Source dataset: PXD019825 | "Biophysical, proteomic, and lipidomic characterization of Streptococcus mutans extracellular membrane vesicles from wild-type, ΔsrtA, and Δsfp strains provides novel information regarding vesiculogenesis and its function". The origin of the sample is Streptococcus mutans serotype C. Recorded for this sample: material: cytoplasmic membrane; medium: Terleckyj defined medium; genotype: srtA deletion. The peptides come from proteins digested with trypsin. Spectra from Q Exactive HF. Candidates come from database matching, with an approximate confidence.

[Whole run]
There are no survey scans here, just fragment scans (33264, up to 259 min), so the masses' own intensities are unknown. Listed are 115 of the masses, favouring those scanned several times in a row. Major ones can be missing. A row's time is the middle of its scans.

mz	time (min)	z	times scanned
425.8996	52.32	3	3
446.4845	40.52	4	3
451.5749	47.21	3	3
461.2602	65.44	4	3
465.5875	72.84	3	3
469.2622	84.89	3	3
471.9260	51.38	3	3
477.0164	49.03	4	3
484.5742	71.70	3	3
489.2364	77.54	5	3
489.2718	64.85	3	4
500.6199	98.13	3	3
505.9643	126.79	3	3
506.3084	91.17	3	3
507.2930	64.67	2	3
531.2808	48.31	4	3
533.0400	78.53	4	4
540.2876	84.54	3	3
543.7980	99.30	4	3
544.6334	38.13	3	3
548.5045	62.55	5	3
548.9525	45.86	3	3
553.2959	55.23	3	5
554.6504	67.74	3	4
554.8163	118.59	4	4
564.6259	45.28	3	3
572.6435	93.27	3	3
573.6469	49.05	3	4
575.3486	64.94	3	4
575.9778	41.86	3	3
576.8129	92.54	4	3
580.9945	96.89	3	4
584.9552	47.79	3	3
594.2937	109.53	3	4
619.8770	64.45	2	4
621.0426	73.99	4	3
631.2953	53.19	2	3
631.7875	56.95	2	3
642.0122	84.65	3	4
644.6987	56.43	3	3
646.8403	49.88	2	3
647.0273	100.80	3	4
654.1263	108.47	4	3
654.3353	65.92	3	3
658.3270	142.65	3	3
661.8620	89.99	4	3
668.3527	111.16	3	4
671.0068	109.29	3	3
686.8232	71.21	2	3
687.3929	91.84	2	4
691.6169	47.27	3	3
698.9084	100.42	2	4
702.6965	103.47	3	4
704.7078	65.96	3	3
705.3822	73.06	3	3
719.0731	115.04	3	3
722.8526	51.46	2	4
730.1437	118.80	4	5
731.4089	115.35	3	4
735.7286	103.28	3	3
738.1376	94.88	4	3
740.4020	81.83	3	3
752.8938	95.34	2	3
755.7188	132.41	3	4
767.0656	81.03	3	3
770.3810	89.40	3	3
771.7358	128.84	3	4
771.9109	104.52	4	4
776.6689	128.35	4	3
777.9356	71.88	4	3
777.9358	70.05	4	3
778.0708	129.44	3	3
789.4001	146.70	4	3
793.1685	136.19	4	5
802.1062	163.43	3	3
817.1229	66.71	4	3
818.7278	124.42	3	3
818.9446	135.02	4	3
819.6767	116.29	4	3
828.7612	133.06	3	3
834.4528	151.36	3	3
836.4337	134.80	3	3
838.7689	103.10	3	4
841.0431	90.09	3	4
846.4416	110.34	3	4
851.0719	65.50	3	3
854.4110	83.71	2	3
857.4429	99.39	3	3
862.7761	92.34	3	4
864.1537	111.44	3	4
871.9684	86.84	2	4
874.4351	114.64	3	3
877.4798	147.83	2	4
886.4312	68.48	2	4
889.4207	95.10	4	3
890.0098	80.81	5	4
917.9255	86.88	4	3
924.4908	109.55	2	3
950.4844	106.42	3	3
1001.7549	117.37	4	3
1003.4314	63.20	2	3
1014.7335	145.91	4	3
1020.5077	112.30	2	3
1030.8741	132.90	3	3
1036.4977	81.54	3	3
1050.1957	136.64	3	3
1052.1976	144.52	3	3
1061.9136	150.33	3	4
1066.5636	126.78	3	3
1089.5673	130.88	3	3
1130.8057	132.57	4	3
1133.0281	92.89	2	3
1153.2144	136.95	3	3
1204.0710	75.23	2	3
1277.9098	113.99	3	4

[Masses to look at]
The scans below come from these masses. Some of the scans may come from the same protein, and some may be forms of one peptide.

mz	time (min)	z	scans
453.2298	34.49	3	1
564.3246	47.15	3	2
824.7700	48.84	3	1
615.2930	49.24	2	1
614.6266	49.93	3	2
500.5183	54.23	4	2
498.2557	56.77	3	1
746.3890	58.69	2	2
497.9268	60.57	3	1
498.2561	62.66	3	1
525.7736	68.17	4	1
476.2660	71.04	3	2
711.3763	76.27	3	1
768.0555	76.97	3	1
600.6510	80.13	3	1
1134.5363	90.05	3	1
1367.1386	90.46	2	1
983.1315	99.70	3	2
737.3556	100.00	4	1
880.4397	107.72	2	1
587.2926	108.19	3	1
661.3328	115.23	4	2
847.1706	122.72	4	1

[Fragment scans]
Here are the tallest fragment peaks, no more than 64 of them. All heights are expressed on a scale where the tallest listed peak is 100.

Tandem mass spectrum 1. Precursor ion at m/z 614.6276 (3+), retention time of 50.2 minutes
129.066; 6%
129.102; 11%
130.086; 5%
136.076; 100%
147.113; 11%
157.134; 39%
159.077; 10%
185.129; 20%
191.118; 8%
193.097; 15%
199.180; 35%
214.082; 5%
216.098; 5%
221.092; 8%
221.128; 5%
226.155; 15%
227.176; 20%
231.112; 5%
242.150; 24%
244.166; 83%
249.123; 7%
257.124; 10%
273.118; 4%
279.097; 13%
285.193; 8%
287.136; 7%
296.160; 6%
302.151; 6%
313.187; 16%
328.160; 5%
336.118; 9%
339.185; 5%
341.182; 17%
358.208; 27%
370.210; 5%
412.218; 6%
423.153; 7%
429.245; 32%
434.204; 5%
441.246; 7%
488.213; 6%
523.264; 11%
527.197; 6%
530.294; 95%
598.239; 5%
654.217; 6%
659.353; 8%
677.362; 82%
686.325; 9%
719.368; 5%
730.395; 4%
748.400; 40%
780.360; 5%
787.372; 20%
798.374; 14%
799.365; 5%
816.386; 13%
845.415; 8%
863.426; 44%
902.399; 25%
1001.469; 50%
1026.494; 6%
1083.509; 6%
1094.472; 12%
Best hit: ALGAQSGSSGYDAFTANPK
Match confidence: 99%
Explained peaks: internal GA (129.066), y1-H2O+ (129.102), y1-NH3+ (130.086), imm(Y) (136.076), y1+ (147.113), a2+ (157.134), b2+ (185.129), internal GY-CO (193.097), internal QS (216.098), internal GY (221.092), internal FT-CO (221.128), y2-H2O+ (226.155), internal FT-H2O (231.112), b3+ (242.150), y2+ (244.166), internal FT (249.123), internal GAQ (257.124), internal QSG (273.118), internal YD (279.097), a4+ (285.193), internal AQS (287.136), b4+ (313.187), internal GYD (336.118), y6++ (339.185), y3-NH3+ (341.182), y3+ (358.208), internal LGAQ (370.210), y4-NH3+ (412.218), internal SGYD (423.153), y4+ (429.245), internal FTAN (434.204), b5+ (441.246), y5+ (530.294), y6-H2O+ (659.353), y6+ (677.362), y7-H2O+ (730.395), y7+ (748.400), b10-H2O+ (798.374), b10-NH3+ (799.365), b10+ (816.386), y8-H2O+ (845.415), y8+ (863.426), y9+ (1026.494), y10+ (1083.509), b12+ (1094.472)

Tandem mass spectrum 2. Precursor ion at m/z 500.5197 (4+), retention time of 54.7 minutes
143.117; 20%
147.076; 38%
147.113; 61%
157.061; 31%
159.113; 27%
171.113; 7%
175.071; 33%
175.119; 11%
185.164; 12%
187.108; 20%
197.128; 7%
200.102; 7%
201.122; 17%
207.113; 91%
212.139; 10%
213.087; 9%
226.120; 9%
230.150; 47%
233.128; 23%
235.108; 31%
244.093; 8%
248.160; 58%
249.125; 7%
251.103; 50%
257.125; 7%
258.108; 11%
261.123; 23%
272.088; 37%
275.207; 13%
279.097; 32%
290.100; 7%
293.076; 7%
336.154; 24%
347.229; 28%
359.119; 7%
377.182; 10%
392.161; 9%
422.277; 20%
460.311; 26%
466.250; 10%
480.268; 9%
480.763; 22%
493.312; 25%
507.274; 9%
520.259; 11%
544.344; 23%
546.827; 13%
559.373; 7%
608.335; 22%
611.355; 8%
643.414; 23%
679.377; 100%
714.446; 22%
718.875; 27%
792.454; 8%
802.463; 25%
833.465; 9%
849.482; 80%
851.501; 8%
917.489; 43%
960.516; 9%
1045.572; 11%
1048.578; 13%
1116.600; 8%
Best hit: VSFTKPYMKN(+0.98)DQVLVTK
Match confidence: 95%
Explained peaks: y1+ (147.113), a2+ (159.113), b2+ (187.108), y2-H2O+ (230.150), y2+ (248.160), internal SFT (336.154), y3+ (347.229), internal N(+0.98)DQ (359.119), internal PYM (392.161), y4+ (460.311), internal KPYM (520.259), y5+ (559.373), y12++ (718.875), y7+ (802.463), y8+ (917.489), y9+ (1045.572)

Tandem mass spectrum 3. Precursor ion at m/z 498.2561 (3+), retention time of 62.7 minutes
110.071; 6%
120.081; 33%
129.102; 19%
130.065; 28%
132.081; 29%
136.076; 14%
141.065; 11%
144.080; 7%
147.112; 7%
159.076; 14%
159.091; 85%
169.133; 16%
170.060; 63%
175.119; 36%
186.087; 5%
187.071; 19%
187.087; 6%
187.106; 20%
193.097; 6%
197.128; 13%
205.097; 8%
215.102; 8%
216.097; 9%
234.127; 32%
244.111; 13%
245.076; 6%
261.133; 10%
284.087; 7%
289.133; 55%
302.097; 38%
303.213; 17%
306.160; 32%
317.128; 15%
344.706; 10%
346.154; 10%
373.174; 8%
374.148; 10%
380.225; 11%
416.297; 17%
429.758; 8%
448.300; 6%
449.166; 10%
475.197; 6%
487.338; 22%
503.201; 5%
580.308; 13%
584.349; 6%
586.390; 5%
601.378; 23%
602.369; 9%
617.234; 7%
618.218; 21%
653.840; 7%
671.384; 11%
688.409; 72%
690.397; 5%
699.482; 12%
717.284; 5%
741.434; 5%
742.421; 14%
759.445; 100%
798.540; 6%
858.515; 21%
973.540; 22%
Best hit: WFGQ(+0.98)DVASNAIKR
Match confidence: 98%
Explained peaks: imm(F) (120.081), internal AS-H2O (141.065), internal AS (159.076), imm(W) (159.091), y1+ (175.119), internal NA (186.087), internal GQ(+0.98) (187.071), internal DV-CO (187.106), internal FG (205.097), internal DV (215.102), internal Q(+0.98)D (245.076), internal GQ(+0.98)D (302.097), y2+ (303.213), a2+ (306.160), y6++ (344.706), internal DVAS (373.174), y7++ (380.225), y3+ (416.297), y8++ (429.758), internal FGQ(+0.98)D (449.166), y4+ (487.338), y11++ (580.308), y5-NH3+ (584.349), y5+ (601.378), b5-H2O+ (617.234), b5-NH3+ (618.218), y12++ (653.840), y6-NH3+ (671.384), y6+ (688.409), b6-NH3+ (717.284), y7-H2O+ (741.434), y7-NH3+ (742.421), y7+ (759.445), y8+ (858.515), y9+ (973.540)

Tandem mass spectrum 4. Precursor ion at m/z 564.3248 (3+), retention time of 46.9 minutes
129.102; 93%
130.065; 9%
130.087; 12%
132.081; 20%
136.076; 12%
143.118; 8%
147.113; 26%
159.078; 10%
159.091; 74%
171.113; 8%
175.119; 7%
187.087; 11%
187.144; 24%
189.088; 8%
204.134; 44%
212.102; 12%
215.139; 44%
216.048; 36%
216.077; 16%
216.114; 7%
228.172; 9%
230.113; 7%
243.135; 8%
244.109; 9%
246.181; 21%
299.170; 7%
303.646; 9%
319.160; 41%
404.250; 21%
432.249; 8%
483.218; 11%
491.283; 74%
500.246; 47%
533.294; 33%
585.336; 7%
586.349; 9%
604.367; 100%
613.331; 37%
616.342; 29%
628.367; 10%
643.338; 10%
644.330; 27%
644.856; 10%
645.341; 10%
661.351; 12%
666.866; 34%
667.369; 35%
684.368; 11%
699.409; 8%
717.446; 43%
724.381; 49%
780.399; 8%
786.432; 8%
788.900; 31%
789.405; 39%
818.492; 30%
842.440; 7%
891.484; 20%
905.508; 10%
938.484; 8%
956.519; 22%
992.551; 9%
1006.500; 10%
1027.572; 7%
Best hit: VKEGTIASSTLLSGTVK
Match confidence: 99%
Explained peaks: y1-H2O+ (129.102), y1-NH3+ (130.087), y1+ (147.113), b2+ (228.172), y2+ (246.181), y4+ (404.250), y5+ (491.283), y6-H2O+ (586.349), y6+ (604.367), b6+ (628.367), b7+ (699.409), y7+ (717.446), b8+ (786.432), y8+ (818.492), b10-H2O+ (956.519), y10+ (992.551)
Probably co-isolated: KADGQLATGWQTIDGK, 3+, precursor 563.62. Ions: y2+ (204.134), y3+ (319.160), b5+ (500.246), y5+ (533.294), b6+ (613.331), y6+ (661.351), b7+ (684.368), b9+ (842.440)

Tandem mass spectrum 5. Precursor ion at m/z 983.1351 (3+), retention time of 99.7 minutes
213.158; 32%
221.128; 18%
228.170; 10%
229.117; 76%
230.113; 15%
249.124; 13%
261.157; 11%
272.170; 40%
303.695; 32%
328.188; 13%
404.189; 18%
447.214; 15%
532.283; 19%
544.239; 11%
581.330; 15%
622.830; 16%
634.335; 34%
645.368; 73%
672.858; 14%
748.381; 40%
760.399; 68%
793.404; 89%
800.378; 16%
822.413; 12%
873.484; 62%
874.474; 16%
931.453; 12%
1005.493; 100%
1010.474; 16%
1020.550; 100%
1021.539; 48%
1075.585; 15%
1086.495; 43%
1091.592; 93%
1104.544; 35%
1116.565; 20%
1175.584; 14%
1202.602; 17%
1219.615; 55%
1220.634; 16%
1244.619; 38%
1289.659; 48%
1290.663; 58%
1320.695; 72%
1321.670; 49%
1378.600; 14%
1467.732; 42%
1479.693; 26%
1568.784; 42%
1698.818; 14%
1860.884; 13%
Best hit: DIVKDNDASQYETFTQ(+0.98)AFIDLKNDR
Match confidence: 95%
Explained peaks: b2+ (229.117), b3+ (328.188), y3+ (404.189), y4+ (532.283), y5+ (645.368), y6+ (760.399), b7+ (800.378), y7+ (873.484), y15++ (931.453), y8+ (1020.550), b10+ (1086.495), y9+ (1091.592), y10-H2O+ (1202.602), y10+ (1220.634), y11+ (1321.670), b12+ (1378.600), y14+ (1698.818)

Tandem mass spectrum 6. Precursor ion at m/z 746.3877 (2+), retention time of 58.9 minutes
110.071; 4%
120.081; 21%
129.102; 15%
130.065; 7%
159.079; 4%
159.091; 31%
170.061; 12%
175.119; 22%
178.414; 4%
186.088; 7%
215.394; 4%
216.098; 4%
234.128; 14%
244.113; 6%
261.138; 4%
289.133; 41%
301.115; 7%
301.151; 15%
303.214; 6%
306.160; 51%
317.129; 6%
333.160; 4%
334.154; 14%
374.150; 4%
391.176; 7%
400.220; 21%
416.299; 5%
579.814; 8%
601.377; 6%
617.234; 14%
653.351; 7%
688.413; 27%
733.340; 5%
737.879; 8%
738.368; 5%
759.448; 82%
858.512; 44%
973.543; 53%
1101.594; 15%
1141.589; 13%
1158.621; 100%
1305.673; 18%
Compared with scan 3, the neutral mass is about 0.99 Da lighter. Recurring here: scan 3's y1+, y2+, y3+, y5+, y6+, y7+, y8+ and y9+. Shifted by that mass, divided by the ion's charge: that scan's y11++ to 579.814, y12++ to 653.351.
Best hit: WFGQDVASNAIKR
Match confidence: 99%
Explained peaks: imm(F) (120.081), imm(W) (159.091), y1+ (175.119), internal GQ (186.088), internal GQD (301.115), y2+ (303.214), a2+ (306.160), b2+ (334.154), b3+ (391.176), y3+ (416.299), y11++ (579.814), y5+ (601.377), b5-NH3+ (617.234), y12++ (653.351), y6+ (688.413), b6+ (733.340), precursor-NH3++ (737.879), y7+ (759.448), y8+ (858.512), y9+ (973.543), y10+ (1101.594), y11-NH3+ (1141.589), y11+ (1158.621), y12+ (1305.673)

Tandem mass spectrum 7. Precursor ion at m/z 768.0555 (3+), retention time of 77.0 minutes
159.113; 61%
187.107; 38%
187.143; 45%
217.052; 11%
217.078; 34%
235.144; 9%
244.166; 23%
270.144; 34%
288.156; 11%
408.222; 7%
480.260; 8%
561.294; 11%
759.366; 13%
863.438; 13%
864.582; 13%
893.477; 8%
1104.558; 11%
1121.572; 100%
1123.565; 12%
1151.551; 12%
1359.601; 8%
Best hit: SVTIGFDNTFVPMGFKDKNGK
Match confidence: 90%
Explained peaks: a2+ (159.113), b2+ (187.107), b3-H2O+ (270.144), b3+ (288.156), y5+ (561.294), y8+ (893.477), y10-NH3+ (1104.558), y10+ (1121.572)

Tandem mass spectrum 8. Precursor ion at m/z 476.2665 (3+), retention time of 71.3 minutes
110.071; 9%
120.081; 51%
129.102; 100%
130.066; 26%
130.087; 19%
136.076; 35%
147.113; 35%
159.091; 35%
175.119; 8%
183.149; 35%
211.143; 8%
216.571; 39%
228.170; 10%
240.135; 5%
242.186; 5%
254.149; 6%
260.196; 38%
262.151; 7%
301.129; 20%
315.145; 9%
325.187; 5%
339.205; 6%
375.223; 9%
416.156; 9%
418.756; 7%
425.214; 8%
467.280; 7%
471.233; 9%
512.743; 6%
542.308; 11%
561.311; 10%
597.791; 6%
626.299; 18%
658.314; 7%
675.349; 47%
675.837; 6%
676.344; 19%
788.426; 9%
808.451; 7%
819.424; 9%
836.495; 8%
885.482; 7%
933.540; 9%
Best hit: VKWQPINWDLK
Match confidence: 99%
Explained peaks: y1-H2O+ (129.102), y1-NH3+ (130.087), y1+ (147.113), imm(W) (159.091), b2-NH3+ (211.143), b2+ (228.170), y2-H2O+ (242.186), y2+ (260.196), internal PIN (325.187), internal QPI (339.205), y3+ (375.223), internal NWD (416.156), b4+ (542.308), y5-NH3+ (658.314), y5+ (675.349), y6+ (788.426), y7+ (885.482)

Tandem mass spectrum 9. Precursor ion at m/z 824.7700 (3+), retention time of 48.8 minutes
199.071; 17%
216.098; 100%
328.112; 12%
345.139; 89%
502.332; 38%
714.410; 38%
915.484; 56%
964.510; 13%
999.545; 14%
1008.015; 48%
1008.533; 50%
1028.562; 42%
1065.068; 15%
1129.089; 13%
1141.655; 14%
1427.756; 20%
Best hit: SQEISSGLDKGQTIISNPDKNLK
Match confidence: 90%
Explained peaks: b2-NH3+ (199.071), b2+ (216.098), b3-NH3+ (328.112), b3+ (345.139), y4+ (502.332), y6+ (714.410), y8+ (915.484), y18++ (964.510), y19-NH3++ (999.545), y9+ (1028.562), y21++ (1129.089), y10+ (1141.655), y13+ (1427.756)

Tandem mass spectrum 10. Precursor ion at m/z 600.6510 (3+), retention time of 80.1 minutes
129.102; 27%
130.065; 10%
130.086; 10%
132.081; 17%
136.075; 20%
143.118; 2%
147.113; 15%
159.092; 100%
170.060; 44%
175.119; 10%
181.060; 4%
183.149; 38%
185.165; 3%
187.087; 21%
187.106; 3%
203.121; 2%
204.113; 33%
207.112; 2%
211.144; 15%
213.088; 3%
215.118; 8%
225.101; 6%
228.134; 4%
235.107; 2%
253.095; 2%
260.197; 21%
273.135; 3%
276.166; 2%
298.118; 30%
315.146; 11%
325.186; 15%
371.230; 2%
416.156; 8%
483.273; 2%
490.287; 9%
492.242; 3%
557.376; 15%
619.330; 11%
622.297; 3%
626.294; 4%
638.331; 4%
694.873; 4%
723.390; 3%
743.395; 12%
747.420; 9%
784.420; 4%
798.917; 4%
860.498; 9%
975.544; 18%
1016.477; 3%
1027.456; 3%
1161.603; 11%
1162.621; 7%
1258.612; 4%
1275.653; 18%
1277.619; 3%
Best hit: WQPINWDLKETELK
Match confidence: 99%
Explained peaks: y1-H2O+ (129.102), y1-NH3+ (130.086), y1+ (147.113), imm(W) (159.092), internal PI-CO (183.149), internal PI (211.144), internal IN (228.134), y2+ (260.197), b2-NH3+ (298.118), b2+ (315.146), internal PIN (325.186), y3-H2O+ (371.230), internal NWD (416.156), y4+ (490.287), y5+ (619.330), b5-NH3+ (622.297), internal PINWD (626.294), y10++ (638.331), y11++ (694.873), y12++ (743.395), y6+ (747.420), y13-NH3++ (798.917), y7+ (860.498), y8+ (975.544), y9+ (1161.603), y10-NH3+ (1258.612), y10+ (1275.653)

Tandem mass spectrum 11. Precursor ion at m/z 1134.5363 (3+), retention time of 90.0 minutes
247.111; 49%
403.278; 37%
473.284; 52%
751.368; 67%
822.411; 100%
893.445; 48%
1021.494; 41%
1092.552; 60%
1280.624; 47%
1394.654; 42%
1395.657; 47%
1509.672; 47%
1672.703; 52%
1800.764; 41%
Best hit: VM(+15.99)VSAGDQVTAGQQLVQYDNSTAQAAYDQAVR at M+1
Match confidence: 40%
Other contenders: VM(+15.99)VSAGDQVTAGQQ(+0.98)LVQYDNSTAQAAYDQAVR 10%; VM(+15.99)VSAGDQVTAGQ(+0.98)QLVQYDNSTAQAAYDQAVR 10%; VM(+15.99)VSAGDQ(+0.98)VTAGQQLVQYDNSTAQAAYDQAVR 10%
Explained peaks, taking the likeliest candidate: b2+ (247.111), y4+ (473.284), y6+ (751.368), y7+ (822.411), y8+ (893.445), y9+ (1021.494), y10+ (1092.552), y12+ (1280.624), y13+ (1394.654), y13+ M+1 (1395.657), y14+ (1509.672)

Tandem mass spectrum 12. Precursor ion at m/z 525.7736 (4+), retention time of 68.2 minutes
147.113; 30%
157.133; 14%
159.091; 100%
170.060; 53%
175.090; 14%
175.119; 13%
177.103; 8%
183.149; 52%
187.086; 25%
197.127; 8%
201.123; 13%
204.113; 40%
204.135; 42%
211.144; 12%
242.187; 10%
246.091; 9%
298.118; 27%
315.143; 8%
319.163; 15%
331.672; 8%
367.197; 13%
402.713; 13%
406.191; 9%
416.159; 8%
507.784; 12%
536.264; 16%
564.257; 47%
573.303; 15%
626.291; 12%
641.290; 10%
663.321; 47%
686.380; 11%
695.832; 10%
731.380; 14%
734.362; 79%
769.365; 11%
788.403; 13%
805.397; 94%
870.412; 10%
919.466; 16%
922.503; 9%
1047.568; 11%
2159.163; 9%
Against scan 10, this peptide measures about 300.13 Da heavier. Shared peaks include that scan's b2+ and y1+. Shifted by that mass, divided by the ion's charge: that scan's y5+ to 919.466 (y8+ here), y6+ to 1047.568 (y9+ here), y10++ to 788.403 (y13++ here).
Best hit: WQPINWDLKETELKN(+0.98)GK
Match confidence: 99%
Explained peaks: y1+ (147.113), imm(W) (159.091), y2+ (204.135), b2-NH3+ (298.118), b2+ (315.143), y3+ (319.163), internal NWD (416.159), internal PINWD (626.291), y12++ (731.380), y13++ (788.403), y8+ (919.466), y9+ (1047.568)

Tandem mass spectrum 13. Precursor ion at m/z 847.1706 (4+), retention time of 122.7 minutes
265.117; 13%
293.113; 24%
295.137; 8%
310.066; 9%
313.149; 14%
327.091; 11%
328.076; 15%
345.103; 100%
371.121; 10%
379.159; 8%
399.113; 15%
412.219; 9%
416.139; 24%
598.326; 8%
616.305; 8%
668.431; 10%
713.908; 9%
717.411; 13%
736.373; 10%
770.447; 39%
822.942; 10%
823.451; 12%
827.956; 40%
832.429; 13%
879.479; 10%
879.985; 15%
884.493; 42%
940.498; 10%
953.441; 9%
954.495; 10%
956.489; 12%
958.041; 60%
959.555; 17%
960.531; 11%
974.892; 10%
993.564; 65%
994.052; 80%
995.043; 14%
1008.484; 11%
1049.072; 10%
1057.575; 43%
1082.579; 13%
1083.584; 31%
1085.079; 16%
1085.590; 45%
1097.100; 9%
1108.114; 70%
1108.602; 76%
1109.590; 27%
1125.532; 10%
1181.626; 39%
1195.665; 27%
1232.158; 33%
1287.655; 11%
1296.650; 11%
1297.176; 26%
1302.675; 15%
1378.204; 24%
Best hit: DNDASQYETFTQAFIDLKNDRINGLLIDR
Match confidence: 90%
Explained peaks: internal YE-CO (265.117), internal YE (293.113), b3-H2O+ (327.091), b3-NH3+ (328.076), b3+ (345.103), internal SQY (379.159), b4-NH3+ (399.113), b4+ (416.139), y12++ (713.908), y13++ (770.447), y14++ (827.956), y15++ (884.493), y16++ (958.041), y17++ (993.564), y18-NH3++ (1049.072), y18++ (1057.575), y19++ (1108.114), y20++ (1181.626), y21++ (1232.158), y22-H2O++ (1287.655), y23++ (1378.204)

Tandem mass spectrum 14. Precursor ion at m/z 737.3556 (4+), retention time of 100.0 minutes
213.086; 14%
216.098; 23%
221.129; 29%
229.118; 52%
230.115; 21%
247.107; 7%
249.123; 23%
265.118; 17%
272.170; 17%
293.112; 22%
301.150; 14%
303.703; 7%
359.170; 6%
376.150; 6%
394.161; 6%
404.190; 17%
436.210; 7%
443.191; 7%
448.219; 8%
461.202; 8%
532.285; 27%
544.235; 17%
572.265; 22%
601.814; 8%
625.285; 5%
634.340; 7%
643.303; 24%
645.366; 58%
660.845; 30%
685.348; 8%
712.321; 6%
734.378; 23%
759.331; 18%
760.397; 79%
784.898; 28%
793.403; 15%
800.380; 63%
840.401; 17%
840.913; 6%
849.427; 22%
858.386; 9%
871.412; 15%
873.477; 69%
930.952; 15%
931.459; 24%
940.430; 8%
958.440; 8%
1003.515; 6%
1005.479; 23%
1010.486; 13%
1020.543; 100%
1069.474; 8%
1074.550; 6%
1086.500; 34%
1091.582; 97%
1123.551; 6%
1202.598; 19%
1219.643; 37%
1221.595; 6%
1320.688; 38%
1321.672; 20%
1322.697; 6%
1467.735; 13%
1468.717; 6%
Compared with scan 5, this peptide measures about 0.99 Da lighter. Recurring here: scan 5's b10+, y3+, y4+, y5+, y6+, y7+, y8+ and y9+. Shifted by that mass, divided by the ion's charge: scan 5's y10+ to 1219.643, y11+ to 1320.688, y15++ to 930.952.
Best hit: DIVKDNDASQYETFTQAFIDLKNDR
Match confidence: 99%
Explained peaks: internal SQ (216.098), internal TF-CO (221.129), b2+ (229.118), internal TQ (230.115), internal TF (249.123), internal YE-CO (265.118), internal YE (293.112), internal TQA (301.150), internal YET-H2O (376.150), internal YET (394.161), y3+ (404.190), b8++ (436.210), internal FTQA (448.219), y4+ (532.285), y10-NH3++ (601.814), b11++ (625.285), y5+ (645.366), y11++ (660.845), b6+ (685.348), y12++ (734.378), y6+ (760.397), y13++ (784.898), b7+ (800.380), y14-NH3++ (840.913), y14++ (849.427), b8+ (871.412), y7+ (873.477), y15++ (930.952), y15++ M+1 (931.459), b9-H2O+ (940.430), b9+ (958.440), y8-NH3+ (1003.515), y8+ (1020.543), b10-NH3+ (1069.474), y9-NH3+ (1074.550), b10+ (1086.500), y9+ (1091.582), y10-NH3+ (1202.598), y10+ (1219.643), y11+ (1320.688), y12+ (1467.735)

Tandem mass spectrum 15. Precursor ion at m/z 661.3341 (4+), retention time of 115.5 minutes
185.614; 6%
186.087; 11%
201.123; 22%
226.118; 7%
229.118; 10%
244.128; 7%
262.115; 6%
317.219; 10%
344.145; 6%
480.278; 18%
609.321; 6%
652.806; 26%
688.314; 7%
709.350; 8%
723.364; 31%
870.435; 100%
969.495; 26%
Best hit: DKN(+0.98)GKNVGFDIDLANAVFNEYGIK
Match confidence: 75%
Other contenders: DKNGKN(+0.98)VGFDIDLANAVFNEYGIK 15%
Explained peaks, taking the likeliest candidate: internal AN (186.087), internal DI-CO (201.123), b2-H2O+ (226.118), internal DI (229.118), b2+ (244.128), internal FN (262.115), y3+ (317.219), internal DID (344.145), y4+ (480.278), y5+ (609.321), b12++ (652.806), b13++ (709.350), y6+ (723.364), y7+ (870.435), y8+ (969.495)

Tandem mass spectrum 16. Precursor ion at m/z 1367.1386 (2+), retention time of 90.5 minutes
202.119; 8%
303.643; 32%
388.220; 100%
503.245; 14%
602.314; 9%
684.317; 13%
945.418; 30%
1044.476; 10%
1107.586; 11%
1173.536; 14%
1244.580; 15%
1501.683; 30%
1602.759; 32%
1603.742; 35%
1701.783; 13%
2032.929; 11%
Best hit: ALDDTSVNSEVTGTVAEVNNDVDPSGK
Match confidence: 90%
Explained peaks: y4+ (388.220), y5+ (503.245), y6+ (602.314), b7-H2O+ (684.317), y9+ (945.418), y10+ (1044.476), y11+ (1173.536), y12+ (1244.580), y15+ (1501.683), y16+ (1602.759)

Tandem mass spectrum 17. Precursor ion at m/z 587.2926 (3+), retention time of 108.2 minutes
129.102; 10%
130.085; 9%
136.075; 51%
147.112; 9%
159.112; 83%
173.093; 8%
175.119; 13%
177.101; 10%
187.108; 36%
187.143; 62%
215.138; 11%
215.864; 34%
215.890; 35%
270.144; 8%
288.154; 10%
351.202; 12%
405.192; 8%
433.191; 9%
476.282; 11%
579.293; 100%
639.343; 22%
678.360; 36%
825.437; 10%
Against scan 7, this peptide measures about 542.29 Da lighter. The peaks in common include that scan's b2+ and b3+. Shifted by that mass: scan 7's y10+ to 579.293 (y5+ here).
Best hit: SVTIGFDNTFVPMGFK
Match confidence: 90%
Explained peaks: y1-H2O+ (129.102), y1-NH3+ (130.085), y1+ (147.112), a2+ (159.112), b2+ (187.108), internal TI-CO (187.143), internal TI (215.138), b3-H2O+ (270.144), b3+ (288.154), y3+ (351.202), internal PMGF (433.191), y5+ (579.293), y6+ (678.360), y7+ (825.437)

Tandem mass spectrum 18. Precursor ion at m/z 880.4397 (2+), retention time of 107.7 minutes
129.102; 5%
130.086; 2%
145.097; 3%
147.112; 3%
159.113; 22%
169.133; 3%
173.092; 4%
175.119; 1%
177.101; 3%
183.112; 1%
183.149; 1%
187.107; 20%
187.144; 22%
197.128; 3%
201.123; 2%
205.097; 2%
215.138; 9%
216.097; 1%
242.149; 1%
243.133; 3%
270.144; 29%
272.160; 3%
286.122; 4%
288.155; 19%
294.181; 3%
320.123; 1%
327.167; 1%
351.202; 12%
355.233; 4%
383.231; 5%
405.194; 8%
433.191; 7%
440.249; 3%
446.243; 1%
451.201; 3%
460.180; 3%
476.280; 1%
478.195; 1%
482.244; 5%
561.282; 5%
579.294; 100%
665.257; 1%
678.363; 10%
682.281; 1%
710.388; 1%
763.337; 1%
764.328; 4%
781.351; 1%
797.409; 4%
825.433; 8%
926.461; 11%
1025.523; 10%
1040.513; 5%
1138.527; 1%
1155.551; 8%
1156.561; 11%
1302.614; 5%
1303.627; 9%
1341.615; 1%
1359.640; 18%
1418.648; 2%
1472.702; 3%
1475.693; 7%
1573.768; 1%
The same neutral mass as scan 17, in a different charge state and at about the same time. Shared peaks include scan 17's b2+, b3+, y1+, y3+, y5+, y6+ and y7+.
Best hit: SVTIGFDNTFVPMGFK
Match confidence: 99%
Explained peaks: y1-H2O+ (129.102), y1-NH3+ (130.086), y1+ (147.112), a2+ (159.113), internal VP-CO (169.133), internal GF-CO (177.101), internal VT-H2O (183.112), b2+ (187.107), internal TI-CO (187.144), internal VP (197.128), internal VT (201.123), internal GF (205.097), internal TI (215.138), internal NT (216.097), b3-H2O+ (270.144), internal TIG (272.160), internal PMG (286.122), b3+ (288.155), y2+ (294.181), internal GFD (320.123), y3+ (351.202), b4-H2O+ (383.231), internal PMGF (433.191), b5-H2O+ (440.249), internal FDNT (478.195), y4+ (482.244), y5+ (579.294), y6+ (678.363), y7+ (825.433), y9+ (1040.513), y10-NH3+ (1138.527), y10+ (1155.551), y10+ M+1 (1156.561), y11+ (1302.614), y12-H2O+ (1341.615), y12+ (1359.640), y14+ (1573.768)

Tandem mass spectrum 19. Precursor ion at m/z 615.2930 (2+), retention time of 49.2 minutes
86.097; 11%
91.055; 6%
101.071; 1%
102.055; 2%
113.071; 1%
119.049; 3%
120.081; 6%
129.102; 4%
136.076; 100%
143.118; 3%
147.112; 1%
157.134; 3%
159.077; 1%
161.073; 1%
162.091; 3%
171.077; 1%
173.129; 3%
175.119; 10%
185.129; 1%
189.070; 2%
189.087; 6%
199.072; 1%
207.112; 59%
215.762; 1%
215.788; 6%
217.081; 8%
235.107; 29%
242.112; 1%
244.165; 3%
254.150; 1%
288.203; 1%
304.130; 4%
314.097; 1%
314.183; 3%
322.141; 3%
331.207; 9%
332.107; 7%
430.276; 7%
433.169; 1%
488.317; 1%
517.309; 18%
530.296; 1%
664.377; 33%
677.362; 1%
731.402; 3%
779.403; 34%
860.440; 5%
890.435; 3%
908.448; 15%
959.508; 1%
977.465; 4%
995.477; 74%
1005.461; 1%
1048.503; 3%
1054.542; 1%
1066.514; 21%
Best hit: YASEDFSVGVR
Match confidence: 99%
Explained peaks: imm(E) (102.055), imm(F) (120.081), imm(Y) (136.076), internal AS (159.077), y1+ (175.119), internal SE-CO (189.087), internal SE-H2O (199.072), a2+ (207.112), internal SE (217.081), b2+ (235.107), b3-H2O+ (304.130), internal SED-H2O (314.097), y3-NH3+ (314.183), b3+ (322.141), y3+ (331.207), internal SED (332.107), y4+ (430.276), b4-H2O+ (433.169), y5+ (517.309), y6+ (664.377), y7+ (779.403), y8-H2O+ (890.435), y8+ (908.448), y9-H2O+ (977.465), y9+ (995.477), y10-H2O+ (1048.503), y10+ (1066.514)

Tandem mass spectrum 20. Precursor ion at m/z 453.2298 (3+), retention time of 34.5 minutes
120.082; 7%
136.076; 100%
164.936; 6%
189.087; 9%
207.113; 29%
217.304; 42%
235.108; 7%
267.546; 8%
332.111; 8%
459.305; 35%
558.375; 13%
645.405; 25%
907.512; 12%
Relative to scan 19, the neutral mass is about 128.10 Da heavier. The peaks in common include scan 19's b2+. Moved by the same mass: that scan's y3+ to 459.305 (y4+ here), y4+ to 558.375 (y5+ here), y5+ to 645.405 (y6+ here), y7+ to 907.512 (y8+ here).
Best hit: YASEDFSVGVRK
Match confidence: 90%
Explained peaks: imm(F) (120.082), imm(Y) (136.076), a2+ (207.113), b2+ (235.108), internal SED (332.111), y4+ (459.305), y5+ (558.375), y6+ (645.405), y8+ (907.512)

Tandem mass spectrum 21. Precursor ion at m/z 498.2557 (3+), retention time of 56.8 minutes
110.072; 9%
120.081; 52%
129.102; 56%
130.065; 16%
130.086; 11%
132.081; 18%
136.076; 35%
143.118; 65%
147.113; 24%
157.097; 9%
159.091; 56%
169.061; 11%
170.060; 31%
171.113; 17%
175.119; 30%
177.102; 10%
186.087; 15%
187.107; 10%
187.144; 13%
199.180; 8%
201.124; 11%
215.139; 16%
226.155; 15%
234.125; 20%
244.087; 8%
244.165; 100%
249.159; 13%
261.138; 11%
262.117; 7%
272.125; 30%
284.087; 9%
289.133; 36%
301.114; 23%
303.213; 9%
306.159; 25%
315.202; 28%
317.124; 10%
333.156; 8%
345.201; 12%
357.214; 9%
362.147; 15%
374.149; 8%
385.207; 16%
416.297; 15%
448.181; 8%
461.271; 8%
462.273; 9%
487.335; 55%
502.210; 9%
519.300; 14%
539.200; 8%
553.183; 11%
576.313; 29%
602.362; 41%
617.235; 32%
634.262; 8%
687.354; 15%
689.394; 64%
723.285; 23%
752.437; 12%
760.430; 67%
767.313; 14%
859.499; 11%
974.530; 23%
The same precursor as scan 3, but 6 min earlier. A modification may sit on another residue here, which would move the fragments between the two sites. Recurring here: scan 3's y1+, y2+, y3+ and y4+.
Best hit: WFGQDVASN(+0.98)AIKR
Match confidence: 99%
Explained peaks: imm(F) (120.081), imm(W) (159.091), y1+ (175.119), internal GQD (301.114), y2+ (303.213), a2+ (306.159), internal FGQ (333.156), y6++ (345.201), y3+ (416.297), internal FGQD (448.181), y4+ (487.335), b4-NH3+ (502.210), y5+ (602.362), b5-NH3+ (617.235), b5+ (634.262), y6+ (689.394), y7+ (760.430), y8+ (859.499), y9+ (974.530)

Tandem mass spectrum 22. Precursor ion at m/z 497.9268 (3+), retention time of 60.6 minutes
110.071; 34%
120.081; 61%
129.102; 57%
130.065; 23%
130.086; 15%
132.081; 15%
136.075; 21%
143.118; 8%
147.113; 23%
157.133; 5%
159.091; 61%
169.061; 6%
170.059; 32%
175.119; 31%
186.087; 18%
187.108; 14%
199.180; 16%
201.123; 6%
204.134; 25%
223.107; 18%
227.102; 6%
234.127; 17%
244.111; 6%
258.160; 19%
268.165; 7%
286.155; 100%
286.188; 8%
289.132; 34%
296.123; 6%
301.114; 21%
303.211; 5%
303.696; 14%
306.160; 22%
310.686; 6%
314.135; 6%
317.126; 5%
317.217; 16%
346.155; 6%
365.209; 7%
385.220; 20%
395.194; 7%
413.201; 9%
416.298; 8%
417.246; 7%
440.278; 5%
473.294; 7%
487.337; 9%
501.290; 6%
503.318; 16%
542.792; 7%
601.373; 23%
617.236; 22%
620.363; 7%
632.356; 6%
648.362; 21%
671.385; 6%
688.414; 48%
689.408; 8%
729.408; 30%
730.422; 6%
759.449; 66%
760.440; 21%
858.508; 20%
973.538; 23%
Same neutral mass as scan 6, in a different charge state, but 2 min later. Recurring here: scan 6's y1+, y2+, y3+, y5+, y6+, y7+, y8+ and y9+.
Best hit: WFGQDVASNAIKR
Match confidence: 99%
Explained peaks: imm(F) (120.081), imm(W) (159.091), y1+ (175.119), y2-NH3+ (286.188), internal GQD (301.114), y2+ (303.211), a2+ (306.160), y3+ (416.298), y4+ (487.337), y10-NH3++ (542.792), y5+ (601.373), b5-NH3+ (617.236), y6-NH3+ (671.385), y6+ (688.414), y7+ (759.449), y8+ (858.508), y9+ (973.538)

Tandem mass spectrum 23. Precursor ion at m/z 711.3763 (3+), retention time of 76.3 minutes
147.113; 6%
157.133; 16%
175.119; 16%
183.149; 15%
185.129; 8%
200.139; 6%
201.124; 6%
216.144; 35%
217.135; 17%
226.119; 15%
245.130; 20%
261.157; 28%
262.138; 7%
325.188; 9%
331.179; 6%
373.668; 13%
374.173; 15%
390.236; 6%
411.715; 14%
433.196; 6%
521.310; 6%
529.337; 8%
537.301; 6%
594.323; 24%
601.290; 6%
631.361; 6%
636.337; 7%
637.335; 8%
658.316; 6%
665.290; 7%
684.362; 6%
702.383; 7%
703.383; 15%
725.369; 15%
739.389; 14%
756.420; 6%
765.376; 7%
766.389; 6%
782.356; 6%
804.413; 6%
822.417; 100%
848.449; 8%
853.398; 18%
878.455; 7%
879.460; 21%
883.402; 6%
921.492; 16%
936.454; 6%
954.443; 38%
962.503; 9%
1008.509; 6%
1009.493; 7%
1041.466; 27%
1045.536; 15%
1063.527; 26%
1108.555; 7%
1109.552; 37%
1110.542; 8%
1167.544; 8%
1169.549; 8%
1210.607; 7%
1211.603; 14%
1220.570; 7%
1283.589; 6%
Best hit: KSVTIGFDNTFVPMGFKDK at M+1
Match confidence: 90%
Explained peaks: y1+ (147.113), y2+ (262.138), y3+ (390.236), y7++ (411.715), b5+ (529.337), y4+ (537.301), y5+ (594.323), y6+ (725.369), y7-H2O+ (804.413), y7+ (822.417), b8+ (848.449), y8+ (921.492), b9+ (962.503), b10-H2O+ (1045.536), b10+ (1063.527), b11+ (1210.607), b11+ M+1 (1211.603)

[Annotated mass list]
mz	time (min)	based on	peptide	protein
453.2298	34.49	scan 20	YASEDFSVGVRK	Amino acid ABC transporter substrate-binding protein (A0AAX1K3R8)
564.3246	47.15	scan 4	VKEGTIASSTLLSGTVK	Efflux RND transporter periplasmic adaptor subunit (A0AAX1K4G5)
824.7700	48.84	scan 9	SQEISSGLDKGQTIISNPDKNLK	Efflux RND transporter periplasmic adaptor subunit (A0AAX1K4G5)
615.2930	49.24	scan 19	YASEDFSVGVR	Amino acid ABC transporter substrate-binding protein (A0AAX1K3R8)
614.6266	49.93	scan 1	ALGAQSGSSGYDAFTANPK	Amino acid ABC transporter substrate-binding protein (A0AAX1K3R8)
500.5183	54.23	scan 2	VSFTKPYMKN(+0.98)DQVLVTK	Amino acid ABC transporter substrate-binding protein (A0AAX1K3R8)
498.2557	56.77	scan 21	WFGQDVASN(+0.98)AIKR	Amino acid ABC transporter substrate-binding protein (A0AAX1K3R8)
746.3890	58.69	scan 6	WFGQDVASNAIKR	Amino acid ABC transporter substrate-binding protein (A0AAX1K3R8)
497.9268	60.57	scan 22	WFGQDVASNAIKR	Amino acid ABC transporter substrate-binding protein (A0AAX1K3R8)
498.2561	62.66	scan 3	WFGQ(+0.98)DVASNAIKR	Amino acid ABC transporter substrate-binding protein (A0AAX1K3R8)
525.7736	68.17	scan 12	WQPINWDLKETELKN(+0.98)GK	Amino acid ABC transporter substrate-binding protein (A0AAX1K3R8)
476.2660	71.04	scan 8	VKWQPINWDLK	Amino acid ABC transporter substrate-binding protein (A0AAX1K3R8)
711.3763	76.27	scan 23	KSVTIGFDNTFVPMGFKDK at M+1	Amino acid ABC transporter substrate-binding protein (A0AAX1K3R8)
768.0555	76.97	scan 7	SVTIGFDNTFVPMGFKDKNGK	Amino acid ABC transporter substrate-binding protein (A0AAX1K3R8)
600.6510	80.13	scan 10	WQPINWDLKETELK	Amino acid ABC transporter substrate-binding protein (A0AAX1K3R8)
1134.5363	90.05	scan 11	VM(+15.99)VSAGDQVTAGQQLVQYDNSTAQAAYDQAVR at M+1 (only a guess)	Efflux RND transporter periplasmic adaptor subunit (A0AAX1K4G5), if the peptide is right
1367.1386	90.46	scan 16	ALDDTSVNSEVTGTVAEVNNDVDPSGK	Efflux RND transporter periplasmic adaptor subunit (A0AAX1K4G5)
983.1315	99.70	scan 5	DIVKDNDASQYETFTQ(+0.98)AFIDLKNDR	Amino acid ABC transporter substrate-binding protein (A0AAX1K3R8)
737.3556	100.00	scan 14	DIVKDNDASQYETFTQAFIDLKNDR	Amino acid ABC transporter substrate-binding protein (A0AAX1K3R8)
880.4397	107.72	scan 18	SVTIGFDNTFVPMGFK	Amino acid ABC transporter substrate-binding protein (A0AAX1K3R8)
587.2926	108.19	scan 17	SVTIGFDNTFVPMGFK	Amino acid ABC transporter substrate-binding protein (A0AAX1K3R8)
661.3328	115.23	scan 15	DKN(+0.98)GKNVGFDIDLANAVFNEYGIK (uncertain)	Amino acid ABC transporter substrate-binding protein (A0AAX1K3R8)
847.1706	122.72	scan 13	DNDASQYETFTQAFIDLKNDRINGLLIDR	Amino acid ABC transporter substrate-binding protein (A0AAX1K3R8)

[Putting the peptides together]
- Scans 1, 2, 3, 5, 6, 7, 8, 10, 12, 13, 14, 15, 17, 18, 19, 20, 21, 22 and 23: 14 peptides of Amino acid ABC transporter substrate-binding protein (IGS65_002410, A0AAX1K3R8). These scans cover residues 40-99, 117-133, 148-166, 170-202, 225-236 and 265-277 of its 277 residues.
- Scans 4, 9 and 16: 3 peptides of Efflux RND transporter periplasmic adaptor subunit (IGS65_003825, A0AAX1K4G5). These scans cover residues 53-69, 217-243 and 395-417 of its 433 residues. Scan 11 may belong here too.